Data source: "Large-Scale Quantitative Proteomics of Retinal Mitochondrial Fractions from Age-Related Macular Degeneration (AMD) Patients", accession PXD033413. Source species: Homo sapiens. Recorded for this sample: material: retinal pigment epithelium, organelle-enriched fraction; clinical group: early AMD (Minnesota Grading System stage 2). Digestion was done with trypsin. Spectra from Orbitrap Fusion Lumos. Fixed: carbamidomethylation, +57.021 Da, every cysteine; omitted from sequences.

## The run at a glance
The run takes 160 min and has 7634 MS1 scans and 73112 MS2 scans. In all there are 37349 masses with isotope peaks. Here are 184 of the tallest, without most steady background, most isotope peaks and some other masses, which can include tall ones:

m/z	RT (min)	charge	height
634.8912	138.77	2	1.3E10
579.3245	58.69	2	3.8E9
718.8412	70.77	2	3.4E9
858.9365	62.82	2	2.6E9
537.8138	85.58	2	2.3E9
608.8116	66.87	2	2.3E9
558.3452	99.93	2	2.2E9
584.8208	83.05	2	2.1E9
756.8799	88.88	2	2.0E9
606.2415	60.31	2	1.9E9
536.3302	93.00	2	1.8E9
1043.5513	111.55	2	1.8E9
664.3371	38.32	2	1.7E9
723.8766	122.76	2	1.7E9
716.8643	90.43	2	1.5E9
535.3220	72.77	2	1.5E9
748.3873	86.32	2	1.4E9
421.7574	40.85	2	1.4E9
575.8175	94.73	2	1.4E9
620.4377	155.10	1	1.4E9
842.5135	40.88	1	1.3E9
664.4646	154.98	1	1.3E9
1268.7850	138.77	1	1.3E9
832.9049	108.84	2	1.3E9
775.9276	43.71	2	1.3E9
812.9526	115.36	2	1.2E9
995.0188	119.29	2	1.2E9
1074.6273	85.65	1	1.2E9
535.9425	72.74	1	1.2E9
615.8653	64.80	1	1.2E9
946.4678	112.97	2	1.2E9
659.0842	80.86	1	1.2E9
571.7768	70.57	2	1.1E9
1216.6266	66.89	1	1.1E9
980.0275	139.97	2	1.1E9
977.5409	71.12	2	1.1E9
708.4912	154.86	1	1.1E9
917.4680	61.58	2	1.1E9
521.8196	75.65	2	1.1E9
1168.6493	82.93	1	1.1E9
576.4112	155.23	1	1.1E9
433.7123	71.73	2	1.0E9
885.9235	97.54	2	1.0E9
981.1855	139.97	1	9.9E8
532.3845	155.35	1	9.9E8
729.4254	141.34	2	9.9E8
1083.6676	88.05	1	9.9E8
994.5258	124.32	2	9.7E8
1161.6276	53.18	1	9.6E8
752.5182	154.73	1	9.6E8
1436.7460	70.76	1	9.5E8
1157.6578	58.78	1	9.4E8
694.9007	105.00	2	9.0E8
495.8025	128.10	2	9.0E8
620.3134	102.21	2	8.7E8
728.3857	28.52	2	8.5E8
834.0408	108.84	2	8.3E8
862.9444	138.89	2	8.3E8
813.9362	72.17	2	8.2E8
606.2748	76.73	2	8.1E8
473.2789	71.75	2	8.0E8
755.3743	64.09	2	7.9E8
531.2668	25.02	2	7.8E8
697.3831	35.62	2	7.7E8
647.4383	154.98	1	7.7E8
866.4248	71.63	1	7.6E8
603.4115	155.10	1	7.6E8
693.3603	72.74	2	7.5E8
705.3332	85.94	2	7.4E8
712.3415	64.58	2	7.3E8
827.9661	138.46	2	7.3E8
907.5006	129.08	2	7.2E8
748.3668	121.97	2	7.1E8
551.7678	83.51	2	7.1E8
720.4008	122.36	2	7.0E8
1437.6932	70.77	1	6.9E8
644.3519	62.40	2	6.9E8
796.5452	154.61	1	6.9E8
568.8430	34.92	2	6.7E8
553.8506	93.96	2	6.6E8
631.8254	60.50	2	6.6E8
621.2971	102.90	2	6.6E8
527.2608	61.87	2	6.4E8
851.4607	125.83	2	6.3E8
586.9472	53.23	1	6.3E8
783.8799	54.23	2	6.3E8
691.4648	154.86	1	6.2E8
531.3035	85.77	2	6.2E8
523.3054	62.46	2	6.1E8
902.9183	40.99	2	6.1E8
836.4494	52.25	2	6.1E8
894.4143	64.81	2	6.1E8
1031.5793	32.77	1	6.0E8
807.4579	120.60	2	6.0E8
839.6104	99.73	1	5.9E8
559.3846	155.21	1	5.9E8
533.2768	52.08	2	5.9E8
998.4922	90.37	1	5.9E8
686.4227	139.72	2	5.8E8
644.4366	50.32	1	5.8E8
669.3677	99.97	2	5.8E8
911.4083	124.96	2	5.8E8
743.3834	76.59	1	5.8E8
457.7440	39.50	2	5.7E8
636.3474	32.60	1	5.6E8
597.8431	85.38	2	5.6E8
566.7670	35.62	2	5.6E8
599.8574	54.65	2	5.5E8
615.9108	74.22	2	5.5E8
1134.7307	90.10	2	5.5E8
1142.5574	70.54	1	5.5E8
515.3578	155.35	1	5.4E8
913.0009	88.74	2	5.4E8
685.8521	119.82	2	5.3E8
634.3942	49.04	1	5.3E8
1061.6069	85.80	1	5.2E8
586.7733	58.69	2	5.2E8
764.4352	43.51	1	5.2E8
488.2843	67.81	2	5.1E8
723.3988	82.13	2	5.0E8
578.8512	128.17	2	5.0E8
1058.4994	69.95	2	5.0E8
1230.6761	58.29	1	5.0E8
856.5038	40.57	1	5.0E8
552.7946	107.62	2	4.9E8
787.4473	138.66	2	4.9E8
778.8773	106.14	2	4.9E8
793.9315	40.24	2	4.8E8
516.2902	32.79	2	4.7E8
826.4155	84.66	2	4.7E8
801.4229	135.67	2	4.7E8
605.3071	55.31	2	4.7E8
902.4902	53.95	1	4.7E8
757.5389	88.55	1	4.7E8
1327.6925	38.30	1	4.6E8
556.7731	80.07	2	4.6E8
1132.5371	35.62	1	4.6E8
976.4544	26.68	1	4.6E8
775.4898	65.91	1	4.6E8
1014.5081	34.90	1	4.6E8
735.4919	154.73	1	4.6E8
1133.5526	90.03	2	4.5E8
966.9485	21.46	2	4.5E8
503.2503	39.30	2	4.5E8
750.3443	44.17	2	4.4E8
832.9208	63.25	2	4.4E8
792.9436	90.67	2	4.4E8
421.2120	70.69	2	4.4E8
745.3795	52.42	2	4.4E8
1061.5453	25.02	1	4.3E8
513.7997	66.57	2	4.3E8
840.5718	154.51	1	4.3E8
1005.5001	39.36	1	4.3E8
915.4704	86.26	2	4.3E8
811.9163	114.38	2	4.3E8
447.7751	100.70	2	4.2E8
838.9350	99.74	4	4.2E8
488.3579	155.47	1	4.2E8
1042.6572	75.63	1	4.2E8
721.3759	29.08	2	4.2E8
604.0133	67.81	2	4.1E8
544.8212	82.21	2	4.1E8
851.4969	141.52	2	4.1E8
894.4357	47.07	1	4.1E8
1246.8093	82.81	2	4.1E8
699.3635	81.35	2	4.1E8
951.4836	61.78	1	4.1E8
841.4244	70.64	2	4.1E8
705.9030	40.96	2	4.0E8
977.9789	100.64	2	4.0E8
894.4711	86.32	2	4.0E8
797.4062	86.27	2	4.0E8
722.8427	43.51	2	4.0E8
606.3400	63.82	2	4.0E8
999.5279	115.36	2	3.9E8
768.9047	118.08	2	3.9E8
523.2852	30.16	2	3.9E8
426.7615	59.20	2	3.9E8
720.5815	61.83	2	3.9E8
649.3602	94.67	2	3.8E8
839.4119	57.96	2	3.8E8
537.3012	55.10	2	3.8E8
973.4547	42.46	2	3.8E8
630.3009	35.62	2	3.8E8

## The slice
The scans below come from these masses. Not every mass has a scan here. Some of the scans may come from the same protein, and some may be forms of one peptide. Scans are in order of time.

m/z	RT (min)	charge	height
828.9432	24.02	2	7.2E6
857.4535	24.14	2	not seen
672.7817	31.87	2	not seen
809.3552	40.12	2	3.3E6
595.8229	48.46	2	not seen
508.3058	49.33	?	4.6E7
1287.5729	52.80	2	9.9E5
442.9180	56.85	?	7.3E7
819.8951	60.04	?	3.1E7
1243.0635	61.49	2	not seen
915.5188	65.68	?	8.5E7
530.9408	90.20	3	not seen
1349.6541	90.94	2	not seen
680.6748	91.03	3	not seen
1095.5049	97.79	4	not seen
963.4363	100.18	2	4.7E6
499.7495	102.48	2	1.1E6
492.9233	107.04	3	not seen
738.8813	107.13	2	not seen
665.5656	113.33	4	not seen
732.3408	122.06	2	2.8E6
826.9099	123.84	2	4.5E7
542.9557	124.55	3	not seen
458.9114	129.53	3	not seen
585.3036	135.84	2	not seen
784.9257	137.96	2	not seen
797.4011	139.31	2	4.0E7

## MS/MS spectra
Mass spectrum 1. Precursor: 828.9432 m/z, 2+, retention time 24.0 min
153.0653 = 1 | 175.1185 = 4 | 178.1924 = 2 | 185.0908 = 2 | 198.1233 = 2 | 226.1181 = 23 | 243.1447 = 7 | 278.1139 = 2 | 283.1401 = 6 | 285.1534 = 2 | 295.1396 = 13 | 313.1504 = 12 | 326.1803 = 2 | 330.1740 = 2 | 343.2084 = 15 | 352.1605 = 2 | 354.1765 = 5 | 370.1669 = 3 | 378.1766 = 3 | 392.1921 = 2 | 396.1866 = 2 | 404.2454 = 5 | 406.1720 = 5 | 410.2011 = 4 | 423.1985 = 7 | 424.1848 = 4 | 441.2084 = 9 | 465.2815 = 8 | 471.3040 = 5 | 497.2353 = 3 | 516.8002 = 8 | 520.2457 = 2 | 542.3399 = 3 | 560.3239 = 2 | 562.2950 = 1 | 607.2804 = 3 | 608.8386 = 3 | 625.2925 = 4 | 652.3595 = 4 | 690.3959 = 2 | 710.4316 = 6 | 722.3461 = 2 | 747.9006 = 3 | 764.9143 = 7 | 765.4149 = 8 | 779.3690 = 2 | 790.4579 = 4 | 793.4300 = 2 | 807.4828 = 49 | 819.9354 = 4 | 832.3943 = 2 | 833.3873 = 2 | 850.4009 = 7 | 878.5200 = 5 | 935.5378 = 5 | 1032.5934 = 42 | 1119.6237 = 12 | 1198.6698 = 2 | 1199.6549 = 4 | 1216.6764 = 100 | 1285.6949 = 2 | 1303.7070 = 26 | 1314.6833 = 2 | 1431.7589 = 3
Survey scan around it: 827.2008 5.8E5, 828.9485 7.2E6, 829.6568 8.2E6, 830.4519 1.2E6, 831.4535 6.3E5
What each peak is:
175.1185  y1 +R
343.2084  y3 +PA
471.3040  y4 +K
542.3399  y5 +A
710.4316  y7 +PA
807.4828  y8 +P
878.5200  y9 +A
935.5378  y10 +G
1032.5934  y11 +P
516.8002  y11²⁺
1119.6237  y12 +S
1216.6764  y13 +P
608.8386  y13²⁺
1303.7070  y14 +S
652.3595  y14²⁺
1431.7589  y15 +Q
764.9143  y16²⁺ +P
793.4300  y17²⁺ +G
226.1181  b3 +AGP
354.1765  b4 +Q
441.2084  b5 +S
625.2925  b7 +PS
722.3461  b8 +P
779.3690  b9 +G
850.4009  b10 +A
1314.6833  b15
326.1803  y3-NH3
790.4579  y8-NH3
1198.6698  y13-H2O
1199.6549  y13-NH3
1285.6949  y14-H2O
423.1985  b5-H2O
424.1848  b5-NH3
520.2457  b6-H2O
607.2804  b7-H2O
832.3943  b10-H2O
198.1233  a3
819.9354  precursor-H2O²⁺
185.0908  int SP
283.1401  int GPQ
295.1396  int PQS-H2O
313.1504  int PQS
410.2011  int PQSP
465.2815  int PPAAK
497.2353  int PQSPS
765.4149  y16²⁺ 13C
Rank 1: AGPQSPSPGAPPAAKPAR
Match confidence: firm, 99%
Lower-ranked matches: none
From: Tetraspanin-10 (TSPAN10, Q9H1Z9)

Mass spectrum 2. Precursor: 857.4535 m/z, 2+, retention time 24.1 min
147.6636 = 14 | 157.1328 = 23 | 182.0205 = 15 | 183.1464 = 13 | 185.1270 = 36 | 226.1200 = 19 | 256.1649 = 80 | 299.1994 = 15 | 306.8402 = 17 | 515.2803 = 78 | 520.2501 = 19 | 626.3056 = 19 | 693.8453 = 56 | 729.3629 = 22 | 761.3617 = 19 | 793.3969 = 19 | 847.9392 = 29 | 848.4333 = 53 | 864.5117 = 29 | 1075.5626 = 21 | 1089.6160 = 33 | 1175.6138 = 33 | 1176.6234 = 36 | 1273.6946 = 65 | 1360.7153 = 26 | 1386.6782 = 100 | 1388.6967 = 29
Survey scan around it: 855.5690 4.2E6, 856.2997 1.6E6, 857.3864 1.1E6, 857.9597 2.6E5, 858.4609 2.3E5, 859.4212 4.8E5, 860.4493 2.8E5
Against scan 1, this peptide measures about 57.02 Da heavier. Recurring here: scan 1's b3. Shifted by that mass: scan 1's y8 to 864.5117 (y9 here), y11 to 1089.6160 (y12 here), y13 to 1273.6946 (y14 here), y14 to 1360.7153 (y15 here).
What each peak is:
864.5117  y9
1089.6160  y12 +PGA
1273.6946  y14 +PS
1360.7153  y15 +S
226.1200  b3 +AGP
520.2501  b6-H2O
761.3617  b9-H2O
848.4333  precursor-H2O²⁺
Rank 1: AGPQSPSPGAPPAAKPARG
Match confidence: good, 90%
Lower-ranked matches: none
From: Tetraspanin-10 (TSPAN10, Q9H1Z9)

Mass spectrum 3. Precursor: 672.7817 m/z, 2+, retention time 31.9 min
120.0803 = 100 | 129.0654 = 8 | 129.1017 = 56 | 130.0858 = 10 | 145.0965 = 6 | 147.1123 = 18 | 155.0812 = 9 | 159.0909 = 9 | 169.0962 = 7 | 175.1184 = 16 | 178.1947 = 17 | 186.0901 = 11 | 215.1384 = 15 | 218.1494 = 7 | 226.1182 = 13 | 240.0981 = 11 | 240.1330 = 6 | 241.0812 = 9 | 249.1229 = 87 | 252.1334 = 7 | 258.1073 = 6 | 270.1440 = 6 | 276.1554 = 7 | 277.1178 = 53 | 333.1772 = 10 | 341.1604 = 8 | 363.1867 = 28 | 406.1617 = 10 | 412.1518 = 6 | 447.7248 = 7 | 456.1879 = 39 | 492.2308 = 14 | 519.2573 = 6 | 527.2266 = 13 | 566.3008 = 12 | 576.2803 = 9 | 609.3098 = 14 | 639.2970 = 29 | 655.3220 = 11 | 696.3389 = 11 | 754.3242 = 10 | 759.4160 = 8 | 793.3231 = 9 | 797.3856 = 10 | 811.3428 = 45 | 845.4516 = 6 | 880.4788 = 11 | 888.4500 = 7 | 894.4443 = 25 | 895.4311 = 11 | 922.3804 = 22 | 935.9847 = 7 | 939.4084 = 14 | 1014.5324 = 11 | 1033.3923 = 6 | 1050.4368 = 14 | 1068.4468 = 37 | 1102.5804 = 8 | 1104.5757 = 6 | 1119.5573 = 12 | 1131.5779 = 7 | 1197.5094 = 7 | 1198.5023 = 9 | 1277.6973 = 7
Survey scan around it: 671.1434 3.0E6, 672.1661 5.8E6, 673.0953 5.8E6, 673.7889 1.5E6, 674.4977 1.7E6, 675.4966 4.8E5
What each peak is:
147.1123  y1 +K
276.1554  y2 +E
363.1867  y3 +S
492.2308  y4 +E
639.2970  y5 +F
754.3242  y6 +D
811.3428  y7 +G
939.4084  y8 +Q
1068.4468  y9 +E
277.1178  b2 +FE
406.1617  b3 +E
129.1017  y1-H2O
130.0858  y1-NH3
922.3804  y8-NH3
1050.4368  y9-H2O
249.1229  a2
240.0981  int EQ-H2O
258.1073  int EQ
120.0803  imm. F
Rank 1: FEEQGDFESEK
Match confidence: firm, 99%
Lower-ranked matches: none
From: Oxysterol-binding protein-related protein 8 (OSBPL8, Q9BZF1)

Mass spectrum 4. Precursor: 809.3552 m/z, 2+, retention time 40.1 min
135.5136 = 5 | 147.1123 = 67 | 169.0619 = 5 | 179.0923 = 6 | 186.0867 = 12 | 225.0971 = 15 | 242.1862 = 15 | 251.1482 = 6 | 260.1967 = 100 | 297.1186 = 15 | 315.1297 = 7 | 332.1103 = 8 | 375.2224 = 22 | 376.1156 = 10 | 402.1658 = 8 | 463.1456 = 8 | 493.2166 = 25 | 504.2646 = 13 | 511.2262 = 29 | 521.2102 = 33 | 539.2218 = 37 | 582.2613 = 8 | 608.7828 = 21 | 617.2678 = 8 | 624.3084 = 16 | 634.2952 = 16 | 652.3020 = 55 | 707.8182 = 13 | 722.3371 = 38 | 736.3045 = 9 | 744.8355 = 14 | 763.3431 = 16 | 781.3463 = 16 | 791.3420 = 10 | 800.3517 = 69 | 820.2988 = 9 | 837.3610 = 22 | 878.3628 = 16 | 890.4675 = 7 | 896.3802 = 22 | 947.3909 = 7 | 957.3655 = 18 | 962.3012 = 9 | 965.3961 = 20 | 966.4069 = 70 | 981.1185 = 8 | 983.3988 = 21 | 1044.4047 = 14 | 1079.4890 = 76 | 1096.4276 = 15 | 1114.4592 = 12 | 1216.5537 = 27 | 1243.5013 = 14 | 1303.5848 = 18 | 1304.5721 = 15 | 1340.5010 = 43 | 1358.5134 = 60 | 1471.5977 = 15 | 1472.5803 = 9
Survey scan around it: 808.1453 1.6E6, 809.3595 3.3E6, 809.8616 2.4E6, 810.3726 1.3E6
What each peak is:
147.1123  y1 +K
260.1967  y2 +L
375.2224  y3 +D
504.2646  y4 +E
722.3371  y6 +SM
837.3610  y7 +D
966.4069  y8 +E
1079.4890  y9 +L
1216.5537  y10 +H
608.7828  y10²⁺
1303.5848  y11 +S
744.8355  y13²⁺ +GQ
315.1297  b3 +EGQ
402.1658  b4 +S
539.2218  b5 +H
652.3020  b6 +L
781.3463  b7 +E
896.3802  b8 +D
983.3988  b9 +S
1114.4592  b10 +M
1243.5013  b11 +E
1358.5134  b12 +D
1471.5977  b13 +L
736.3045  b13²⁺
242.1862  y2-H2O
707.8182  y12-NH3²⁺
169.0619  b2-H2O
297.1186  b3-H2O
521.2102  b5-H2O
634.2952  b6-H2O
763.3431  b7-H2O
878.3628  b8-H2O
965.3961  b9-H2O
1096.4276  b10-H2O
1340.5010  b12-H2O
511.2262  a5
624.3084  a6
800.3517  precursor-H2O²⁺
186.0867  int GQ
225.0971  int SH
251.1482  int HL
332.1103  int EDS
376.1156  int MED
463.1456  int EDSM
Rank 1: EGQSHLEDSMEDLK
Match confidence: firm, 99%
Lower-ranked matches: none
From: Transmembrane and coiled-coil domains protein 2 (TMCC2, O75069)

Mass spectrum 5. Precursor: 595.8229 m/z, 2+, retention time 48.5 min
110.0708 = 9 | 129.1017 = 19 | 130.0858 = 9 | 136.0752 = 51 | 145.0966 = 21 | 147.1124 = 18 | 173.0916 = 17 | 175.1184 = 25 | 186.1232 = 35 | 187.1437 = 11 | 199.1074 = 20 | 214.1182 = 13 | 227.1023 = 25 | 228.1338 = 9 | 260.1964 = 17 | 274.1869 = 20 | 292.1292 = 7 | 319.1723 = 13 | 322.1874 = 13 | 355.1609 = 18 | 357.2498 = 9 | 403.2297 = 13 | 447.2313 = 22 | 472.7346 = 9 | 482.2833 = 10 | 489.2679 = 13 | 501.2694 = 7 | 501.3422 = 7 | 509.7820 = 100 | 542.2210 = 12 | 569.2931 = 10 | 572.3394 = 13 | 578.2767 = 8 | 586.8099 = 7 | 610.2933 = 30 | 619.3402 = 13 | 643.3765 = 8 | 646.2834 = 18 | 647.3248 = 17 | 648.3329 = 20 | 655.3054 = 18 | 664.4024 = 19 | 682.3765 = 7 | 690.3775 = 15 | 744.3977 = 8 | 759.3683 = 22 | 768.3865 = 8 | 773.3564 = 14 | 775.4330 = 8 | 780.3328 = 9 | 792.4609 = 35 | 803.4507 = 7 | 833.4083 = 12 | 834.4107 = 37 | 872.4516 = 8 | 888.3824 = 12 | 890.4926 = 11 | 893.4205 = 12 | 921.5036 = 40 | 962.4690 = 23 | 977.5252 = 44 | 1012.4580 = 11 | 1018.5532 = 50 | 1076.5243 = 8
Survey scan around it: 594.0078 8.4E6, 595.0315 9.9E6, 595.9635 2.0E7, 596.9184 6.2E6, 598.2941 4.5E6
What each peak is:
147.1124  y1 +K
260.1964  y2 +L
501.3422  y4 +QI
664.4024  y5 +Y
792.4609  y6 +Q
921.5036  y7 +E
1018.5532  y8 +P
509.7820  y8²⁺
173.0916  b2 +AT
129.1017  y1-H2O
130.0858  y1-NH3
775.4330  y6-NH3
501.2694  y8-NH3²⁺
145.0966  a2
355.1609  int PEQ
646.2834  int PEQYQ
759.3683  int PEQYQI
136.0752  imm. Y
Rank 1: ATPEQYQILK
Match confidence: firm, 99%
Lower-ranked matches: none
From: Farnesyl pyrophosphate synthase (FDPS, P14324)
Likely interfering peptide: STHSELLEDYYQSGR (3+), giving y1 175.1184, y3 319.1723, y4 447.2313, b5 542.2210, y5 610.2933, b6 655.3054, b7 768.3865, y6 773.3564, y7 888.3824, b9 1012.4580

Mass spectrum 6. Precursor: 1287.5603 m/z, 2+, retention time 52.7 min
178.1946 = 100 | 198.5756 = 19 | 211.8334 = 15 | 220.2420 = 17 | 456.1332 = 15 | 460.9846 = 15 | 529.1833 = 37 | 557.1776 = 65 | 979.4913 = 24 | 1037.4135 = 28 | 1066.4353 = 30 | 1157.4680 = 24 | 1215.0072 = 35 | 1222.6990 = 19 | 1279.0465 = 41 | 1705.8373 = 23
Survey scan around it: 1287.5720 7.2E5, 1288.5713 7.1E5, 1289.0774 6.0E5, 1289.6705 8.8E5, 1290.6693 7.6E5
What each peak is:
979.4913  y9
557.1776  b5
1066.4353  b10
1157.4680  b22²⁺
529.1833  a5
1279.0465  precursor-NH3²⁺
Rank 1: CGDSHPESPVGFGHMSTTGCVLNK
Match confidence: tentative, 60%
Lower-ranked matches: none
From: Choline/ethanolaminephosphotransferase 1 (CEPT1, Q9Y6K0), if the peptide is right

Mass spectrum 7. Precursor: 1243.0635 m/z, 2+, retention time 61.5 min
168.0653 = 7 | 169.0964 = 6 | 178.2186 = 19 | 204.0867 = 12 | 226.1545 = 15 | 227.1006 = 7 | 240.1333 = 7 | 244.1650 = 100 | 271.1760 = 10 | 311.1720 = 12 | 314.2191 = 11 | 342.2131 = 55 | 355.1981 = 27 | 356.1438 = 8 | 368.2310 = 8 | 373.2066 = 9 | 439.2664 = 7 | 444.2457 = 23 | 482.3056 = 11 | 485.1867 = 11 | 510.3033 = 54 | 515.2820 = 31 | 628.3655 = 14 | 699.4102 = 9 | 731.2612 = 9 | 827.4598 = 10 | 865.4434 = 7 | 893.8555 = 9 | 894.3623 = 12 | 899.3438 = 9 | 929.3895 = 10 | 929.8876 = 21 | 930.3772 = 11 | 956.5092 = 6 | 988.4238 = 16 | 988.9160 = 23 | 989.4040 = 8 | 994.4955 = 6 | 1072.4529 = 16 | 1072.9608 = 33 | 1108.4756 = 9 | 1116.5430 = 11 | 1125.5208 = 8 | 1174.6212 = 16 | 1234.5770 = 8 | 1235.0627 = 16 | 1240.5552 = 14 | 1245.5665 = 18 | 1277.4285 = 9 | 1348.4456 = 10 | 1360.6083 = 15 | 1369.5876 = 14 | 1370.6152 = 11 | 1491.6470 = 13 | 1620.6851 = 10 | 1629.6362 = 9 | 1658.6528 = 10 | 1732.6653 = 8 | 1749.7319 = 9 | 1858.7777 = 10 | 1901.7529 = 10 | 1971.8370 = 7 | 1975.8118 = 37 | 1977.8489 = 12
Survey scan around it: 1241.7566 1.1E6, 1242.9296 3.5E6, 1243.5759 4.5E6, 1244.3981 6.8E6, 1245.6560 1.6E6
What each peak is:
244.1650  y2 +PK
373.2066  y3 +E
444.2457  y4 +A
515.2820  y5 +A
628.3655  y6 +L
699.4102  y7 +A
827.4598  y8 +Q
956.5092  y9 +E
1116.5430  y10 +C
1245.5665  y11 +E
1360.6083  y12 +D
1491.6470  y13 +M
1620.6851  y14 +E
1749.7319  y15 +E
1975.8118  y17 +PE
988.4238  y17²⁺
1072.4529  y19²⁺ +PA
271.1760  b3 +KAA
342.2131  b4 +A
439.2664  b5 +P
510.3033  b6 +A
865.4434  b9 +PEE
994.4955  b10 +E
1125.5208  b11 +M
1240.5552  b12 +D
1369.5876  b13 +E
1658.6528  b15 +CE
893.8555  b16²⁺ +Q
929.3895  b17²⁺ +A
226.1545  y2-H2O
355.1981  y3-H2O
314.2191  a4
482.3056  a6
169.0964  int AP
227.1006  int PE
240.1333  int AAP
311.1720  int AAAP
356.1438  int PEE
485.1867  int PEEE
894.3623  b16²⁺ 13C
929.8876  b17²⁺ 13C
1072.9608  y19²⁺ 13C
Rank 1: KAAAPAPEEEMDECEQALAAEPK
Match confidence: firm, 99%
Lower-ranked matches: none
From: Elongation factor 1-gamma (EEF1G, P26641)

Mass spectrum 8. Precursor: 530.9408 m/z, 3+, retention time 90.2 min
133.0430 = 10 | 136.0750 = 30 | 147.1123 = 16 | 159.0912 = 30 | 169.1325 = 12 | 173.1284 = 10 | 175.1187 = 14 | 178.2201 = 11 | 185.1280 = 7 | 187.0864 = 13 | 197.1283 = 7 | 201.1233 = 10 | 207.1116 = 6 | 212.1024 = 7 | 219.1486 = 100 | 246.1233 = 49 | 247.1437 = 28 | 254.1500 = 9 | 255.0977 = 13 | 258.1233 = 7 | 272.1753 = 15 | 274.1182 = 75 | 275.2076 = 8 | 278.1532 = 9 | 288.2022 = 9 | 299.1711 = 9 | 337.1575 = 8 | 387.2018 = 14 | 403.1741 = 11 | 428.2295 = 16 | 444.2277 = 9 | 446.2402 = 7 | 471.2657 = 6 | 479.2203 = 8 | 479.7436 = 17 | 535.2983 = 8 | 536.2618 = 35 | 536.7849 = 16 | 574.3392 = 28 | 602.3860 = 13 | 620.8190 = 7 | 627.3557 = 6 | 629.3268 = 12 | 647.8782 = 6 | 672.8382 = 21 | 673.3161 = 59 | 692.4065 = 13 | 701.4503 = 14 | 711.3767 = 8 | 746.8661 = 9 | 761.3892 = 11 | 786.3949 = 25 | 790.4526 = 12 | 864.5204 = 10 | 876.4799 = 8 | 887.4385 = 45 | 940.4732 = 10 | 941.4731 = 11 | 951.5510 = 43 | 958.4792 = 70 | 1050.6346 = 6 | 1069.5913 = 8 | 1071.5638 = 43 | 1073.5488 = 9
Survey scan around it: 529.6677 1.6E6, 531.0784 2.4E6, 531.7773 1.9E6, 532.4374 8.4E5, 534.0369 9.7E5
What each peak is:
147.1123  y1 +K
278.1532  y2 +M
479.2203  y4 +SN
673.3161  y6 +HG
337.1575  y6²⁺
786.3949  y7 +L
887.4385  y8 +T
444.2277  y8²⁺
958.4792  y9 +A
479.7436  y9²⁺
1071.5638  y10 +L
629.3268  y11²⁺ +W
672.8382  y12²⁺ +S
247.1437  b2 +VF
940.4732  y9-H2O
620.8190  y11-NH3²⁺
219.1486  a2
185.1280  int LA
246.1233  int SW-CO
274.1182  int SW
387.2018  int SWL
159.0912  imm. W
941.4731  y9-H2O 13C
Rank 1: VFSWLATLHGSNMK
Match confidence: firm, 99%
Lower-ranked matches: none
From: Cytochrome c oxidase subunit 1 (MT-CO1, P00395)
Likely interfering peptide: QGIFPVSYVEVVKK (3+), giving y2 275.2076, b3 299.1711, b4 446.2402, y5 602.3860, y7 864.5204, y8 951.5510

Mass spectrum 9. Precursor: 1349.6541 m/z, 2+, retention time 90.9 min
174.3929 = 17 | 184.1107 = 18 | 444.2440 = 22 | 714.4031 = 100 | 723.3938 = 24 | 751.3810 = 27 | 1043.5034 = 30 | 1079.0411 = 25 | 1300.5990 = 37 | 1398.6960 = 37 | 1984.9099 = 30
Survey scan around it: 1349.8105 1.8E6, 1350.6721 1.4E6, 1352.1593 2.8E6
What each peak is:
714.4031  y6
1398.6960  y12
751.3810  b6
1043.5034  b8 +YE
1300.5990  b10 +EQ
1984.9099  b16
723.3938  a6
Rank 1: EKVWAHYEEQPVEEVMPVLEEK
Match confidence: tentative, 60%
Lower-ranked matches: none
From: Staphylococcal nuclease domain-containing protein 1 (SND1, Q7KZF4), if the peptide is right

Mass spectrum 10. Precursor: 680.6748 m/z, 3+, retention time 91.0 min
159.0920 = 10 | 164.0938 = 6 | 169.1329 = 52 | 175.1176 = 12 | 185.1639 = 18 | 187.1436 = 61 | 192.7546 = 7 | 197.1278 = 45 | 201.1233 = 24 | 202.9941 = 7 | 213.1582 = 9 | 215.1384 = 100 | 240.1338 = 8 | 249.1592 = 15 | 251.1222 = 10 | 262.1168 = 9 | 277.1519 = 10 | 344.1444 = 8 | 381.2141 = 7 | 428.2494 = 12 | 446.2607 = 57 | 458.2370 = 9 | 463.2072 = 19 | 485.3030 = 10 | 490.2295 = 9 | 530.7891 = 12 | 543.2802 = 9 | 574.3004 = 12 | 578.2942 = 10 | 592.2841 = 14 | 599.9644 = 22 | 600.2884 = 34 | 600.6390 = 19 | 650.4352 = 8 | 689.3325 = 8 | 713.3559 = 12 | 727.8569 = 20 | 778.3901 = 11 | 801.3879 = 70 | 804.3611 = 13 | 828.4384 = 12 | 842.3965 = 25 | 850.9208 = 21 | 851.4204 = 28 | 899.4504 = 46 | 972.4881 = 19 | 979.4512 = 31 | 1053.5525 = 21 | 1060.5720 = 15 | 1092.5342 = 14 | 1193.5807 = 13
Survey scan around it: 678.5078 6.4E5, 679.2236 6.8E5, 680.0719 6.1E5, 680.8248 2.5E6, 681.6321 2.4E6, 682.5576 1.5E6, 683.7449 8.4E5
What each peak is:
175.1176  y1 +R
463.2072  y3 +CQ
713.3559  y5 +IH
842.3965  y6 +E
979.4512  y7 +H
490.2295  y7²⁺
1092.5342  y8 +I
1193.5807  y9 +T
727.8569  y11²⁺ +NF
801.3879  y12²⁺ +F
850.9208  y13²⁺ +V
899.4504  y14²⁺ +P
599.9644  y14³⁺
215.1384  a2
458.2370  int PVFN
851.4204  y13²⁺ 13C
Rank 1: EIPVFNFTIHEIHCQR
Match confidence: firm, 99%
Lower-ranked matches: none
From: TRAF-type zinc finger domain-containing protein 1 (TRAFD1, O14545)

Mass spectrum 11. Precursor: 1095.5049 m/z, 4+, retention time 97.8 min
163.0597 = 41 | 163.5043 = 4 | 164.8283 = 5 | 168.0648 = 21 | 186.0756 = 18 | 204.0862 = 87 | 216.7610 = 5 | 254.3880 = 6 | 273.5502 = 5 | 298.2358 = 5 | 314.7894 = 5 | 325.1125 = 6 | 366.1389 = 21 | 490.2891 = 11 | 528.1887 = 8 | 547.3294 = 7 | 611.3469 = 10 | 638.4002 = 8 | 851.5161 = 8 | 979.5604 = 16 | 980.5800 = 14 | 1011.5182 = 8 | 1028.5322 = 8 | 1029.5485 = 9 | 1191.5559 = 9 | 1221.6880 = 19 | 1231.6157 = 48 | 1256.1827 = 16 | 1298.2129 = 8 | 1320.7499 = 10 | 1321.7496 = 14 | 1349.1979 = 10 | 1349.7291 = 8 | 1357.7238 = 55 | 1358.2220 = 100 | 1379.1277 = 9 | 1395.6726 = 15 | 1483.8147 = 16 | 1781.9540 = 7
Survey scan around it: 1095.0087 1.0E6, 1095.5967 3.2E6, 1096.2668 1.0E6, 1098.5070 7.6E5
What each peak is:
1028.5322  y9
638.4002  b6
851.5161  b8 +VN
979.5604  b10 +AG
490.2891  b10²⁺
1221.6880  b12 +LE
611.3469  b12²⁺
1320.7499  b13 +V
1483.8147  b14 +Y
1011.5182  y9-NH3
168.0648  HexNAc-2H2O
186.0756  HexNAc-H2O
204.0862  HexNAc
366.1389  HexHexNAc
528.1887  Hex2HexNAc
1256.1827  Y0²⁺
1357.7238  Y1²⁺
1321.7496  b13 13C
1358.2220  Y1²⁺ 13C
Rank 1: ARPVITVNAGLEVYPSILNQDNK with an N-glycan of about 1867 Da, composition not settled, taking the precursor as the M+1 isotope peak
Match confidence: good, 90%
Lower-ranked matches: none
From: Integrin alpha-V (ITGAV, P06756)

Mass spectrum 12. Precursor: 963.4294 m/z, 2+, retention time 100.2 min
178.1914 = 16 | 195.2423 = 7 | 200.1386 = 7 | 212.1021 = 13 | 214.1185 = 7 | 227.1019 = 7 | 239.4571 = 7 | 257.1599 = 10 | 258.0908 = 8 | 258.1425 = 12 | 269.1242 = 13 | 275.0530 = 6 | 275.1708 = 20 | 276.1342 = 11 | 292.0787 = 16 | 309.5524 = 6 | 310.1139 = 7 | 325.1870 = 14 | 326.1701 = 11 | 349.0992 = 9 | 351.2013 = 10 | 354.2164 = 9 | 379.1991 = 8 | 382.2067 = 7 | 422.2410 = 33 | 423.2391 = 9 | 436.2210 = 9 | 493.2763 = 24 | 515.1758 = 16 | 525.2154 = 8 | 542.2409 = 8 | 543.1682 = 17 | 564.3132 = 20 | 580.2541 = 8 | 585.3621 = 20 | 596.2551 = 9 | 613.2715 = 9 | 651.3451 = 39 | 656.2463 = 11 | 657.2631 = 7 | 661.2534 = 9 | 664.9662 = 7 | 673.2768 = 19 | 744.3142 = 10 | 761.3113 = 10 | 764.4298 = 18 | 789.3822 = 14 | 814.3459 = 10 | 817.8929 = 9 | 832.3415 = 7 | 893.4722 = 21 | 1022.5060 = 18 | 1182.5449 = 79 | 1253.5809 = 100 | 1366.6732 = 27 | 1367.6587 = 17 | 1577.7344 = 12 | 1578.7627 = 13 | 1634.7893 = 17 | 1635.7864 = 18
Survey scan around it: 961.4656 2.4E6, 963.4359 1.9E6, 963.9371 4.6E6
What each peak is:
275.1708  y2 +QK
422.2410  y3 +F
493.2763  y4 +A
564.3132  y5 +A
651.3451  y6 +S
764.4298  y7 +L
893.4722  y8 +E
1022.5060  y9 +E
1182.5449  y10 +C
1253.5809  y11 +A
1366.6732  y12 +L
789.3822  y14²⁺ +PN
1634.7893  y15 +G
817.8929  y15²⁺
292.0787  b2 +MC
349.0992  b3 +G
673.2768  b6 +PNL
744.3142  b7 +A
257.1599  y2-H2O
258.1425  y2-NH3
543.1682  b5-NH3
656.2463  b6-NH3
212.1021  int PN
269.1242  int GPN
276.1342  int FQ
325.1870  int PNL
382.2067  int GPNL
1635.7864  y15 13C
Rank 1: MCGPNLACEELSAAFQK
Match confidence: firm, 99%
Lower-ranked matches: none
From: Maestro heat-like repeat-containing protein family member 1 (MROH1, Q8NDA8)

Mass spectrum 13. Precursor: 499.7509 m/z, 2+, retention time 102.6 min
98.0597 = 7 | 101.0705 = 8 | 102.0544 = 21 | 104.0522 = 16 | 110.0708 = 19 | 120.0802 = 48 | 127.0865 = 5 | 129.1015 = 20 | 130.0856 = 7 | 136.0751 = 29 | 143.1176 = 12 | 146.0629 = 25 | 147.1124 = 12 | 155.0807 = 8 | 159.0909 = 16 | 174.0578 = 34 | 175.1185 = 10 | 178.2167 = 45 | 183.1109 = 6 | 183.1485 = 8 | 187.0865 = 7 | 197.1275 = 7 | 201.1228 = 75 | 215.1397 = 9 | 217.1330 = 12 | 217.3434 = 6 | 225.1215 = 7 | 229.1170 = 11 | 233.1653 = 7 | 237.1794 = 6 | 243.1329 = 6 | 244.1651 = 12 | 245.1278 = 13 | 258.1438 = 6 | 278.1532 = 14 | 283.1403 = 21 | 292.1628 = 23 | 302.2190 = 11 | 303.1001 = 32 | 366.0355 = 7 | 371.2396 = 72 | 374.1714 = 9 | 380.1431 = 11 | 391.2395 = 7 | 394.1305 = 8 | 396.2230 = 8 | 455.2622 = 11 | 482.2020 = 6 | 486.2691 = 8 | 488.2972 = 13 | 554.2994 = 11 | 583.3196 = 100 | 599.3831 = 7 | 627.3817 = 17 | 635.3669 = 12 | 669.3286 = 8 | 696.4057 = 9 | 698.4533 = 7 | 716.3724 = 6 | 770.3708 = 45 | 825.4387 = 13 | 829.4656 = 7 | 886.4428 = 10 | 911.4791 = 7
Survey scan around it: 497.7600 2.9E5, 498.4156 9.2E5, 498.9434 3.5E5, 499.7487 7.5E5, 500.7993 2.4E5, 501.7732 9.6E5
What each peak is:
175.1185  y1 +R
371.2396  y3 +PV
486.2691  y4 +D
583.3196  y5 +P
292.1628  y5²⁺
696.4057  y6 +L
825.4387  y7 +E
174.0578  b1 +(ac)-M
303.1001  b2 +E
146.0629  a1
102.0544  imm. E
104.0522  imm. M
Rank 1: (ac)-MELPDPVR
Match confidence: firm, 99%
Lower-ranked matches: none
From: Transmembrane protein 17 (TMEM17, Q86X19)

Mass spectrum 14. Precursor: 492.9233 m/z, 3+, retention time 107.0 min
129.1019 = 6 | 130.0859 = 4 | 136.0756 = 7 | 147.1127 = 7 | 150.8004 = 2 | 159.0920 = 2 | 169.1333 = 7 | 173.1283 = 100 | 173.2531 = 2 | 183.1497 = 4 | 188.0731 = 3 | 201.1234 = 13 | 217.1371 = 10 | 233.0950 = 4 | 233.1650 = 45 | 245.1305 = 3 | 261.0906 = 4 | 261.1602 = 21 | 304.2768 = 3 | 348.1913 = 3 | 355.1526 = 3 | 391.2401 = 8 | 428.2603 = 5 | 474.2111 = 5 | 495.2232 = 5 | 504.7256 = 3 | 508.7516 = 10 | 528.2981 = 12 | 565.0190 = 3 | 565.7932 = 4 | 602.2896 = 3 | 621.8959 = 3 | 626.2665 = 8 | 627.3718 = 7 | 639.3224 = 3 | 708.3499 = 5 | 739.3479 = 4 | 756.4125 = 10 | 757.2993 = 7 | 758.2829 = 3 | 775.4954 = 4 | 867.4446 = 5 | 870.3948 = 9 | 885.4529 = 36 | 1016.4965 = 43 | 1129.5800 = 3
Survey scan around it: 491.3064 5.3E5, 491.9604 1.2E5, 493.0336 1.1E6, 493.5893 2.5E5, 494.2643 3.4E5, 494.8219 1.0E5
What each peak is:
147.1127  y1 +K
391.2401  y3 +MI
528.2981  y4 +H
627.3718  y5 +V
756.4125  y6 +E
885.4529  y7 +E
1016.4965  y8 +M
508.7516  y8²⁺
1129.5800  y9 +L
201.1234  b2 +SL
348.1913  b3 +F
129.1019  y1-H2O
130.0859  y1-NH3
867.4446  y7-H2O
173.1283  a2
233.0950  int ME-CO
233.1650  int LF-CO
261.0906  int ME
261.1602  int LF
495.2232  int EEVH
Rank 1: SLFLMEEVHMIK
Match confidence: firm, 99%
Lower-ranked matches: none
From: ATP-binding cassette sub-family C member 5 (ABCC5, O15440)

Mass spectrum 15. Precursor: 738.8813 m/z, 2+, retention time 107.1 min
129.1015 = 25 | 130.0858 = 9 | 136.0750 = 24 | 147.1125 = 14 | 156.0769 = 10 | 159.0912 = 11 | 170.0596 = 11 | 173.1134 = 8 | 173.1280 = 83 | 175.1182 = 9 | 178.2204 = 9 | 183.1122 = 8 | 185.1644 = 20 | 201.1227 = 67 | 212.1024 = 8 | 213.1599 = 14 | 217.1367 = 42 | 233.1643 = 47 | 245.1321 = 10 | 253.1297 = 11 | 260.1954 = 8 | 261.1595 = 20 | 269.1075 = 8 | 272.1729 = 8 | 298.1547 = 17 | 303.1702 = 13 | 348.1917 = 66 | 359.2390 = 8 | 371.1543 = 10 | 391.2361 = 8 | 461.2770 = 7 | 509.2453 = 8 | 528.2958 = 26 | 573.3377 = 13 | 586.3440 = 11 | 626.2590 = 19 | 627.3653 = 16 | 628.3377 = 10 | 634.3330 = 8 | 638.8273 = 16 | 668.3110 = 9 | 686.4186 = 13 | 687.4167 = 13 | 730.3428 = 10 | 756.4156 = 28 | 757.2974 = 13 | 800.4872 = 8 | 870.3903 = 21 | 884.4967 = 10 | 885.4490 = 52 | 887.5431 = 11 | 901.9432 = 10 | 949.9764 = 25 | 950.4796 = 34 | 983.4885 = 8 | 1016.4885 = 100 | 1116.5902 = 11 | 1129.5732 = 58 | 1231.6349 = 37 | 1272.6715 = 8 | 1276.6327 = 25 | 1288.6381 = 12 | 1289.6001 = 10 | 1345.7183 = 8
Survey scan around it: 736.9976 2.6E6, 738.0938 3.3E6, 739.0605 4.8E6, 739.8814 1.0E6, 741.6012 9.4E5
Same neutral mass as scan 14, at another charge and at about the same time. Shared peaks include that scan's y1, y3, y4, y5, y6, y7, y8 and y9.
What each peak is:
147.1125  y1 +K
260.1954  y2 +I
391.2361  y3 +M
528.2958  y4 +H
627.3653  y5 +V
756.4156  y6 +E
885.4490  y7 +E
1016.4885  y8 +M
1129.5732  y9 +L
1276.6327  y10 +F
638.8273  y10²⁺
201.1227  b2 +SL
348.1917  b3 +F
461.2770  b4 +L
129.1015  y1-H2O
130.0858  y1-NH3
183.1122  b2-H2O
173.1280  a2
217.1367  int LM-CO
233.1643  int LF-CO
245.1321  int LM
261.1595  int LF
269.1075  int HM
Rank 1: SLFLMEEVHMIK
Match confidence: firm, 99%
Lower-ranked matches: none
From: ATP-binding cassette sub-family C member 5 (ABCC5, O15440)

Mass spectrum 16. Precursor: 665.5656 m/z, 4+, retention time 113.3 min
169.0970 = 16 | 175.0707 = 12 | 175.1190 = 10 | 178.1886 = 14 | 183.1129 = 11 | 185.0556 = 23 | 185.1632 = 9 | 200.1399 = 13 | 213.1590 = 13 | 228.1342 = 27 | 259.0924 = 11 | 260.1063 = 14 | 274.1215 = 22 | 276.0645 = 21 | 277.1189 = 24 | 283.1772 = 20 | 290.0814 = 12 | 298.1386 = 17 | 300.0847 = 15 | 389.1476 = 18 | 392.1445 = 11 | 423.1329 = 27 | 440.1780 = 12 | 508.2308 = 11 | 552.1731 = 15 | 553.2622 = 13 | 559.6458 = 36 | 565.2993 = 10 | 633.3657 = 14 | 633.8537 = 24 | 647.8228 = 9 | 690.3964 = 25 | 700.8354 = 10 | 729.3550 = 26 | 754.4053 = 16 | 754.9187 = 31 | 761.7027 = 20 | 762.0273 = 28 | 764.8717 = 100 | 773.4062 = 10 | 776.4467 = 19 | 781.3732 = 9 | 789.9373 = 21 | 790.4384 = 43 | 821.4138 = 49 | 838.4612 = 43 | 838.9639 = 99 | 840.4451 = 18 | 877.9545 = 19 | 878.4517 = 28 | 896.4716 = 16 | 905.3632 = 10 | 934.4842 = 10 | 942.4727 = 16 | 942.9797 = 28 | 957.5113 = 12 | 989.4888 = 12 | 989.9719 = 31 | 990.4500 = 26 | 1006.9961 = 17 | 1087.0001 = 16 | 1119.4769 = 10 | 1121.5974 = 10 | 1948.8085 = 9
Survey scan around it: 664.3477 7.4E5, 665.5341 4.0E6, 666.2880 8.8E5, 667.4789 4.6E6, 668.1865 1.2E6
What each peak is:
565.2993  y4
781.3732  y6 +SE
647.8228  y10²⁺
729.3550  y11²⁺ +Y
764.8717  y12²⁺ +A
821.4138  y13²⁺ +I
877.9545  y14²⁺ +L
942.4727  y15²⁺ +E
1006.9961  y16²⁺ +E
1087.0001  y17²⁺ +C
228.1342  b3 +GGL
905.3632  b8
200.1399  a3
878.4517  y14²⁺ 13C
942.9797  y15²⁺ 13C
Rank 1: GGLMQCEELIAYLRDESEFRDK
Match confidence: firm, 99%
Lower-ranked matches: none
From: Integrin alpha-V (ITGAV, P06756)

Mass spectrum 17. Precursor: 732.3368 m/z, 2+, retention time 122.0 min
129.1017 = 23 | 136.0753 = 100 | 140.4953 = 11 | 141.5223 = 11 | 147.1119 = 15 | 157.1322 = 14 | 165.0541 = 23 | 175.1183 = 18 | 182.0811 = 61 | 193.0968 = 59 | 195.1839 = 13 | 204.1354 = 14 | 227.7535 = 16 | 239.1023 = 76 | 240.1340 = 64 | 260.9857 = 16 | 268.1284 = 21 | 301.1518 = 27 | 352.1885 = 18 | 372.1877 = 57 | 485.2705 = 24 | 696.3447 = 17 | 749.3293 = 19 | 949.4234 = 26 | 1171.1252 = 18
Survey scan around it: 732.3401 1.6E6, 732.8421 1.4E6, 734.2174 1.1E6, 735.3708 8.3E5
What each peak is:
182.0811  y1 +Y
239.1023  y2 +G
352.1885  y3 +L
301.1518  b3 +TAQ
372.1877  b4 +A
485.2705  b5 +I
949.4234  b9
136.0753  imm. Y
Rank 1: TAQAIFDDSYLGY
Match confidence: firm, 99%
Lower-ranked matches: none
From: Integrin alpha-V (ITGAV, P06756)

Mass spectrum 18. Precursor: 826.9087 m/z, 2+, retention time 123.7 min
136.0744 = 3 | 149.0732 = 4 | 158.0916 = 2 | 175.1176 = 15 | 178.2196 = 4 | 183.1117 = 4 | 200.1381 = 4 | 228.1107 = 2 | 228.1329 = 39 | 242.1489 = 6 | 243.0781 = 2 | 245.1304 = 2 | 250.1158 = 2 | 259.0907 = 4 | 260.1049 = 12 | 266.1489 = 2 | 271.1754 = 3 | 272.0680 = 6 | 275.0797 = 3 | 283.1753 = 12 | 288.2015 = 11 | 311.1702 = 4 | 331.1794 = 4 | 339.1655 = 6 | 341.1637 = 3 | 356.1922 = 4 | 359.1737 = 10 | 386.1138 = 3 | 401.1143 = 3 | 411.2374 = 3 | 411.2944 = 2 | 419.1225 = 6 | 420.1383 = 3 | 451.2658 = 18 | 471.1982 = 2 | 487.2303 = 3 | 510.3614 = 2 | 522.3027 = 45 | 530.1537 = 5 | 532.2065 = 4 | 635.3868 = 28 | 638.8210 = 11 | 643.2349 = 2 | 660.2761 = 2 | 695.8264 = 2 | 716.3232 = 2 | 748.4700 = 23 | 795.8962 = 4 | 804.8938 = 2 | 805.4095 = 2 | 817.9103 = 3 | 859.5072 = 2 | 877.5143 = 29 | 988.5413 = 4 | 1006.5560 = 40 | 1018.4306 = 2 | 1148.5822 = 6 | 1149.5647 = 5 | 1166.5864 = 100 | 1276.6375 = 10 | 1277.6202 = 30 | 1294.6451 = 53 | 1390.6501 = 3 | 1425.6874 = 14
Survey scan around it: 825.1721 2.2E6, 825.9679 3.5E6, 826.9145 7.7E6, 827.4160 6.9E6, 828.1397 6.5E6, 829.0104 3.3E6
What each peak is:
175.1176  y1 +R
288.2015  y2 +L
451.2658  y3 +Y
522.3027  y4 +A
635.3868  y5 +I
748.4700  y6 +L
877.5143  y7 +E
1006.5560  y8 +E
1166.5864  y9 +C
1294.6451  y10 +Q
1425.6874  y11 +M
228.1329  b3 +GGL
359.1737  b4 +M
487.2303  b5 +Q
1018.4306  b9
158.0916  y1-NH3
271.1754  y2-NH3
859.5072  y7-H2O
988.5413  y8-H2O
1148.5822  y9-H2O
1149.5647  y9-NH3
1276.6375  y10-H2O
1277.6202  y10-NH3
638.8210  y10-H2O²⁺
341.1637  b4-H2O
200.1381  a3
331.1794  a4
817.9103  precursor-H2O²⁺
245.1304  int LM
259.0907  int EE
260.1049  int MQ
401.1143  int CEE-H2O
419.1225  int CEE
420.1383  int MQC
532.2065  int CEEL
136.0744  imm. Y
Rank 1: GGLMQCEELIAYLR
Match confidence: firm, 99%
Lower-ranked matches: none
From: Integrin alpha-V (ITGAV, P06756)

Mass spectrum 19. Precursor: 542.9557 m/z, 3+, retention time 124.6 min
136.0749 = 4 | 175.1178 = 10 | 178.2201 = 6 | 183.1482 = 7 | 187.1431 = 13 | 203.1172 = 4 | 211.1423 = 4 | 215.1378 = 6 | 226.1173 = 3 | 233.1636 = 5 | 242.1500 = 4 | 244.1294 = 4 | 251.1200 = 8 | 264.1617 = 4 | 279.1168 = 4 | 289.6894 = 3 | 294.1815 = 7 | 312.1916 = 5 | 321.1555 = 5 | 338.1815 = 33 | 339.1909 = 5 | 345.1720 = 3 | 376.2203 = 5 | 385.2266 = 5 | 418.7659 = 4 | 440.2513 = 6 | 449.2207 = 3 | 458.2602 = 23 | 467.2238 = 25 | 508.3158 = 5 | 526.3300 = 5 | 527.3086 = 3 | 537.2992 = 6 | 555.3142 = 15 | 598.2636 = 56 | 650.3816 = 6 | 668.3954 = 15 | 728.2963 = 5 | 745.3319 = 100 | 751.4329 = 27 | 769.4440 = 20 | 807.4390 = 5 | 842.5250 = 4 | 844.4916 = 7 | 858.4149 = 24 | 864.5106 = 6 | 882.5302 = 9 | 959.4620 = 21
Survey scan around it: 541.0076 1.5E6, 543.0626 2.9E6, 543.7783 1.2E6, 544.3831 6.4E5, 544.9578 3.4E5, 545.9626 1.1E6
What each peak is:
175.1178  y1 +R
338.1815  y2 +Y
467.2238  y3 +E
598.2636  y4 +M
745.3319  y5 +F
858.4149  y6 +I
959.4620  y7 +T
244.1294  b2 +DK
458.2602  b4 +LT
555.3142  b5 +P
668.3954  b6 +I
769.4440  b7 +T
385.2266  b7²⁺
882.5302  b8 +I
321.1555  y2-NH3
226.1173  b2-H2O
440.2513  b4-H2O
537.2992  b5-H2O
650.3816  b6-H2O
751.4329  b7-H2O
376.2203  b7-H2O²⁺
864.5106  b8-H2O
183.1482  int PI-CO
187.1431  int LT-CO
211.1423  int PI
215.1378  int LT
251.1200  int FM-CO
279.1168  int FM
294.1815  int LTP-H2O
312.1916  int LTP
136.0749  imm. Y
Rank 1: DKLTPITIFMEYR
Match confidence: firm, 99%
Lower-ranked matches: none
From: Integrin alpha-V (ITGAV, P06756)

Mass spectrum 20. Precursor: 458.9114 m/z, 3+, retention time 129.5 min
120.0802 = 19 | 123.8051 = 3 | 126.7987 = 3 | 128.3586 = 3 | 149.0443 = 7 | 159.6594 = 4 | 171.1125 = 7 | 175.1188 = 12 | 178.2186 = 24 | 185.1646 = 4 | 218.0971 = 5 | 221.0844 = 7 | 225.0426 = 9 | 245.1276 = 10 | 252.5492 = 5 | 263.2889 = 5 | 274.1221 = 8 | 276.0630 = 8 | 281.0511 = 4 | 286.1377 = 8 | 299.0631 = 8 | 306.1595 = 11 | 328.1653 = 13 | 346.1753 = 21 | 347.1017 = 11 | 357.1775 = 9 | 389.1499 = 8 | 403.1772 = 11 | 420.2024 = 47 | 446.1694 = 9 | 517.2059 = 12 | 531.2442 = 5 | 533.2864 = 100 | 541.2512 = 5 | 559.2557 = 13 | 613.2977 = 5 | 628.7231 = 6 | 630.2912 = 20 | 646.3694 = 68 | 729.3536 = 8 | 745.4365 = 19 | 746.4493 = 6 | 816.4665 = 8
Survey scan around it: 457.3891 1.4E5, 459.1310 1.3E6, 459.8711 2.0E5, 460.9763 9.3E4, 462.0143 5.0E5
What each peak is:
175.1188  y1 +R
306.1595  y2 +M
420.2024  y3 +N
533.2864  y4 +L
646.3694  y5 +L
745.4365  y6 +V
274.1221  b2 +LC
389.1499  b3 +D
559.2557  b5 +AV
630.2912  b6 +A
729.3536  b7 +V
403.1772  y3-NH3
171.1125  int AV
276.0630  int CD
286.1377  int DAV
347.1017  int CDA
357.1775  int DAVA
446.1694  int CDAV
Rank 1: LCDAVAVLLNMR
Match confidence: firm, 99%
Lower-ranked matches: none
From: Lanosterol synthase (LSS, P48449)

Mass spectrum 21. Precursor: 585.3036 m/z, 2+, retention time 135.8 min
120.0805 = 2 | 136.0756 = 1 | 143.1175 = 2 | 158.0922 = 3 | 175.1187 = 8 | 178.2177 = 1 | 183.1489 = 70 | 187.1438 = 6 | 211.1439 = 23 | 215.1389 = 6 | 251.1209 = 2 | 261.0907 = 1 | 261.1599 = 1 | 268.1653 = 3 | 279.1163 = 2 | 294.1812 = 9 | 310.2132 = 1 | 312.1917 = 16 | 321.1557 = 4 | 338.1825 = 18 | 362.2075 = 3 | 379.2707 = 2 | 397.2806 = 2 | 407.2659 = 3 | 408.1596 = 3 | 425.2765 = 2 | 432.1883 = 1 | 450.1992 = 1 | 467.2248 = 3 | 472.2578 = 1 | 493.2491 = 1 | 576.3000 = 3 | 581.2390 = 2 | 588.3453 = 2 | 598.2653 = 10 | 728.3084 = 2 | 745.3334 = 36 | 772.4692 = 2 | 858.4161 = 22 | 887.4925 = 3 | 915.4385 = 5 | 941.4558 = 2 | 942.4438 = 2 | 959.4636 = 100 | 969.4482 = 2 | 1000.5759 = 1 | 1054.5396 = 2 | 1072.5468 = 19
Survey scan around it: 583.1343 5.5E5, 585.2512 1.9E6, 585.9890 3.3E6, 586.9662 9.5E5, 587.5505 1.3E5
Relative to scan 19, the neutral mass is about 457.25 Da lighter. The peaks in common include scan 19's y1, y2, y3, y4, y5, y6 and y7. Moved by the same mass: that scan's b6 to 211.1439 (b2 here), b7 to 312.1917 (b3 here), b8 to 425.2765 (b4 here).
What each peak is:
175.1187  y1 +R
338.1825  y2 +Y
467.2248  y3 +E
598.2653  y4 +M
745.3334  y5 +F
858.4161  y6 +I
959.4636  y7 +T
1072.5468  y8 +I
211.1439  b2 +PI
312.1917  b3 +T
425.2765  b4 +I
158.0922  y1-NH3
321.1557  y2-NH3
450.1992  y3-NH3
581.2390  y4-NH3
728.3084  y5-NH3
941.4558  y7-H2O
942.4438  y7-NH3
1054.5396  y8-H2O
294.1812  b3-H2O
407.2659  b4-H2O
183.1489  a2
397.2806  a4
576.3000  precursor-H2O²⁺
187.1438  int IT-CO
215.1389  int IT
251.1209  int FM-CO
261.0907  int ME
261.1599  int IF
279.1163  int FM
362.2075  int TIF
408.1596  int FME
493.2491  int TIFM
120.0805  imm. F
136.0756  imm. Y
Rank 1: PITIFMEYR
Match confidence: firm, 99%
Lower-ranked matches: none
From: Integrin alpha-V (ITGAV, P06756)

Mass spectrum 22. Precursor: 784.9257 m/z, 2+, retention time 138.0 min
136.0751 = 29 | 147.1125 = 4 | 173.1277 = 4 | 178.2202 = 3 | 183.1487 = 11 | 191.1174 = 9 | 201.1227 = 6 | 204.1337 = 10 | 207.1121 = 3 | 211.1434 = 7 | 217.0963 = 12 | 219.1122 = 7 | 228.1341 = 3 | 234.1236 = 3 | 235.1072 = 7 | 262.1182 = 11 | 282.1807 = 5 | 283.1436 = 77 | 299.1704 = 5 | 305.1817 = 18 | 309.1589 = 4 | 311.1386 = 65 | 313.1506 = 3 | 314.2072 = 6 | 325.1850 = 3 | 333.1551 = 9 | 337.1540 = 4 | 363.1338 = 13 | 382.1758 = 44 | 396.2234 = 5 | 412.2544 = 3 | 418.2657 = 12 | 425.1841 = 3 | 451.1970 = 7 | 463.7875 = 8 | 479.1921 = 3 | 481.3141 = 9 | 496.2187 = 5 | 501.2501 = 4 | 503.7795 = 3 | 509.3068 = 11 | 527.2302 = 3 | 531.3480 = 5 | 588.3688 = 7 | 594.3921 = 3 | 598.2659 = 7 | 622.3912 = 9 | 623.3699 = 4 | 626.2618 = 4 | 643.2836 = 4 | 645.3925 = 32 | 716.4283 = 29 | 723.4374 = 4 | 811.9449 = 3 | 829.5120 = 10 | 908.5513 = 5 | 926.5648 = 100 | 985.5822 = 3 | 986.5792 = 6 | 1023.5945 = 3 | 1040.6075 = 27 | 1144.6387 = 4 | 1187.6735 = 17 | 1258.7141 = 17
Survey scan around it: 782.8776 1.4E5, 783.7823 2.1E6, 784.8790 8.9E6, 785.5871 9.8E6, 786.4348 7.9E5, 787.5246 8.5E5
What each peak is:
147.1125  y1 +K
204.1337  y2 +G
305.1817  y3 +T
418.2657  y4 +L
531.3480  y5 +L
588.3688  y6 +G
645.3925  y7 +G
716.4283  y8 +A
829.5120  y9 +L
926.5648  y10 +P
463.7875  y10²⁺
1040.6075  y11 +N
1187.6735  y12 +F
1258.7141  y13 +A
311.1386  b2 +FY
382.1758  b3 +A
643.2836  b5 +FN
908.5513  y10-H2O
626.2618  b5-NH3
283.1436  a2
183.1487  int PL-CO
191.1174  int AF-CO
207.1121  int YA-CO
211.1434  int PL
219.1122  int AF
228.1341  int GGL
234.1236  int FN-CO
235.1072  int YA
262.1182  int FN
282.1807  int PLA
299.1704  int LAGG
325.1850  int NPL
333.1551  int AFN
396.2234  int NPLA
496.2187  int YAFN
509.3068  int PLAGGL
136.0751  imm. Y
Rank 1: FYAFNPLAGGLLTGK
Match confidence: firm, 99%
Lower-ranked matches: none
From: Aldo-keto reductase family 7 member A3 (AKR7A3, O95154)

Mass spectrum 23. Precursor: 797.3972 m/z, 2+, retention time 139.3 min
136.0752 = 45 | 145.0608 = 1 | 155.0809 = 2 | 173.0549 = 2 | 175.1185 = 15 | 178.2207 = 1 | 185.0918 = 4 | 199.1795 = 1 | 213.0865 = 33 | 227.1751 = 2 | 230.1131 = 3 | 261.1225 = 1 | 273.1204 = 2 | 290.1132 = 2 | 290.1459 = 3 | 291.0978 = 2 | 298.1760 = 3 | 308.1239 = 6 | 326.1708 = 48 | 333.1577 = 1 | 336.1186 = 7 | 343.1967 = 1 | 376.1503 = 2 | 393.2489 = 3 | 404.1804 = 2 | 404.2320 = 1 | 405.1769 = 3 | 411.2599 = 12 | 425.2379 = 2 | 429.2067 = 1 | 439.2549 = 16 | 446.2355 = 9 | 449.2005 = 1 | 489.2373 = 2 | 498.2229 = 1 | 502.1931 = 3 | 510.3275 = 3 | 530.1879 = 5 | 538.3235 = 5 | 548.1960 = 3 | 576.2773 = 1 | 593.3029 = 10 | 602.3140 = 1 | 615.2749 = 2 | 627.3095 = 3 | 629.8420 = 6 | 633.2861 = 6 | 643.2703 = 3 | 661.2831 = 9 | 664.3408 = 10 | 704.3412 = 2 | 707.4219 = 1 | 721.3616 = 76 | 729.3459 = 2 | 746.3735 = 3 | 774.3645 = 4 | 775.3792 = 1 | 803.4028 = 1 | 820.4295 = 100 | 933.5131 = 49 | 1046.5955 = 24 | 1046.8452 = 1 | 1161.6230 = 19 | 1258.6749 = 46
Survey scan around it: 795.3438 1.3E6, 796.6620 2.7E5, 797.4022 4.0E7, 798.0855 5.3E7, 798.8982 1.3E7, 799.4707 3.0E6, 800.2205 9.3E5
What each peak is:
175.1185  y1 +R
290.1459  y2 +D
446.2355  y4 +GV
593.3029  y5 +F
664.3408  y6 +A
721.3616  y7 +G
820.4295  y8 +V
933.5131  y9 +I
1046.5955  y10 +L
1161.6230  y11 +D
1258.6749  y12 +P
629.8420  y12²⁺
173.0549  b2 +N(deam)G
336.1186  b3 +Y
548.1960  b5 +PD
661.2831  b6 +L
774.3645  b7 +I
273.1204  y2-NH3
429.2067  y4-NH3
576.2773  y5-NH3
704.3412  y7-NH3
803.4028  y8-NH3
530.1879  b5-H2O
643.2703  b6-H2O
145.0608  a2
308.1239  a3
633.2861  a6
746.3735  a7
185.0918  int PD-CO
199.1795  int LI-CO
213.0865  int PD
227.1751  int LI
261.1225  int YP
326.1708  int PDL
333.1577  int GAFG
376.1503  int YPD
439.2549  int PDLI
538.3235  int PDLIV
136.0752  imm. Y
Rank 1: N(deam)GYPDLIVGAFGVDR
Match confidence: firm, 98%
Lower-ranked matches: none
From: Integrin alpha-V (ITGAV, P06756)

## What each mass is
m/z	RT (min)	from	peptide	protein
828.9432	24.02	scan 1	AGPQSPSPGAPPAAKPAR	TSPAN10
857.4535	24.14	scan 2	AGPQSPSPGAPPAAKPARG	TSPAN10
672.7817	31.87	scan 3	FEEQGDFESEK	OSBPL8
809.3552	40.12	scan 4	EGQSHLEDSMEDLK	TMCC2
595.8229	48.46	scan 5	ATPEQYQILK	FDPS
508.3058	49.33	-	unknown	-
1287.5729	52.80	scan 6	CGDSHPESPVGFGHMSTTGCVLNK (uncertain)	CEPT1, if the peptide is right
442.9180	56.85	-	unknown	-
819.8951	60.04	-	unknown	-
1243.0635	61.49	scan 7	KAAAPAPEEEMDECEQALAAEPK	EEF1G
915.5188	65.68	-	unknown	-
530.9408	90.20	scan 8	VFSWLATLHGSNMK	MT-CO1
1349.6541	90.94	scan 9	EKVWAHYEEQPVEEVMPVLEEK (uncertain)	SND1, if the peptide is right
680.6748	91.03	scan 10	EIPVFNFTIHEIHCQR	TRAFD1
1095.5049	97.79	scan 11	ARPVITVNAGLEVYPSILNQDNK carrying about 1867 Da of N-glycan of unsettled composition, taking the precursor as the M+1 isotope peak	ITGAV
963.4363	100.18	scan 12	MCGPNLACEELSAAFQK	MROH1
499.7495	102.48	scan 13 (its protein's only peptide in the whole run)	(ac)-MELPDPVR	TMEM17 (rests on one peptide)
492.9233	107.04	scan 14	SLFLMEEVHMIK	ABCC5
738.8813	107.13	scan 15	SLFLMEEVHMIK	ABCC5
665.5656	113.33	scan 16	GGLMQCEELIAYLRDESEFRDK	ITGAV
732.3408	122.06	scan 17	TAQAIFDDSYLGY	ITGAV
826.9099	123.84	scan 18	GGLMQCEELIAYLR	ITGAV
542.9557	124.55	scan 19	DKLTPITIFMEYR	ITGAV
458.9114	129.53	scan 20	LCDAVAVLLNMR	LSS
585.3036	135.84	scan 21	PITIFMEYR	ITGAV
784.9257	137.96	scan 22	FYAFNPLAGGLLTGK	AKR7A3
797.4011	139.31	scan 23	N(deam)GYPDLIVGAFGVDR	ITGAV

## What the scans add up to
- Scans 1 and 2: 2 peptides of Tetraspanin-10 (TSPAN10, Q9H1Z9). These scans cover residues 337-355 of its 355 residues.
- Scans 11, 16, 17, 18, 19, 21 and 23: 7 peptides of Integrin alpha-V (ITGAV, P06756). These scans cover residues 242-254, 447-461, 467-489 and 560-592 of its 1048 residues.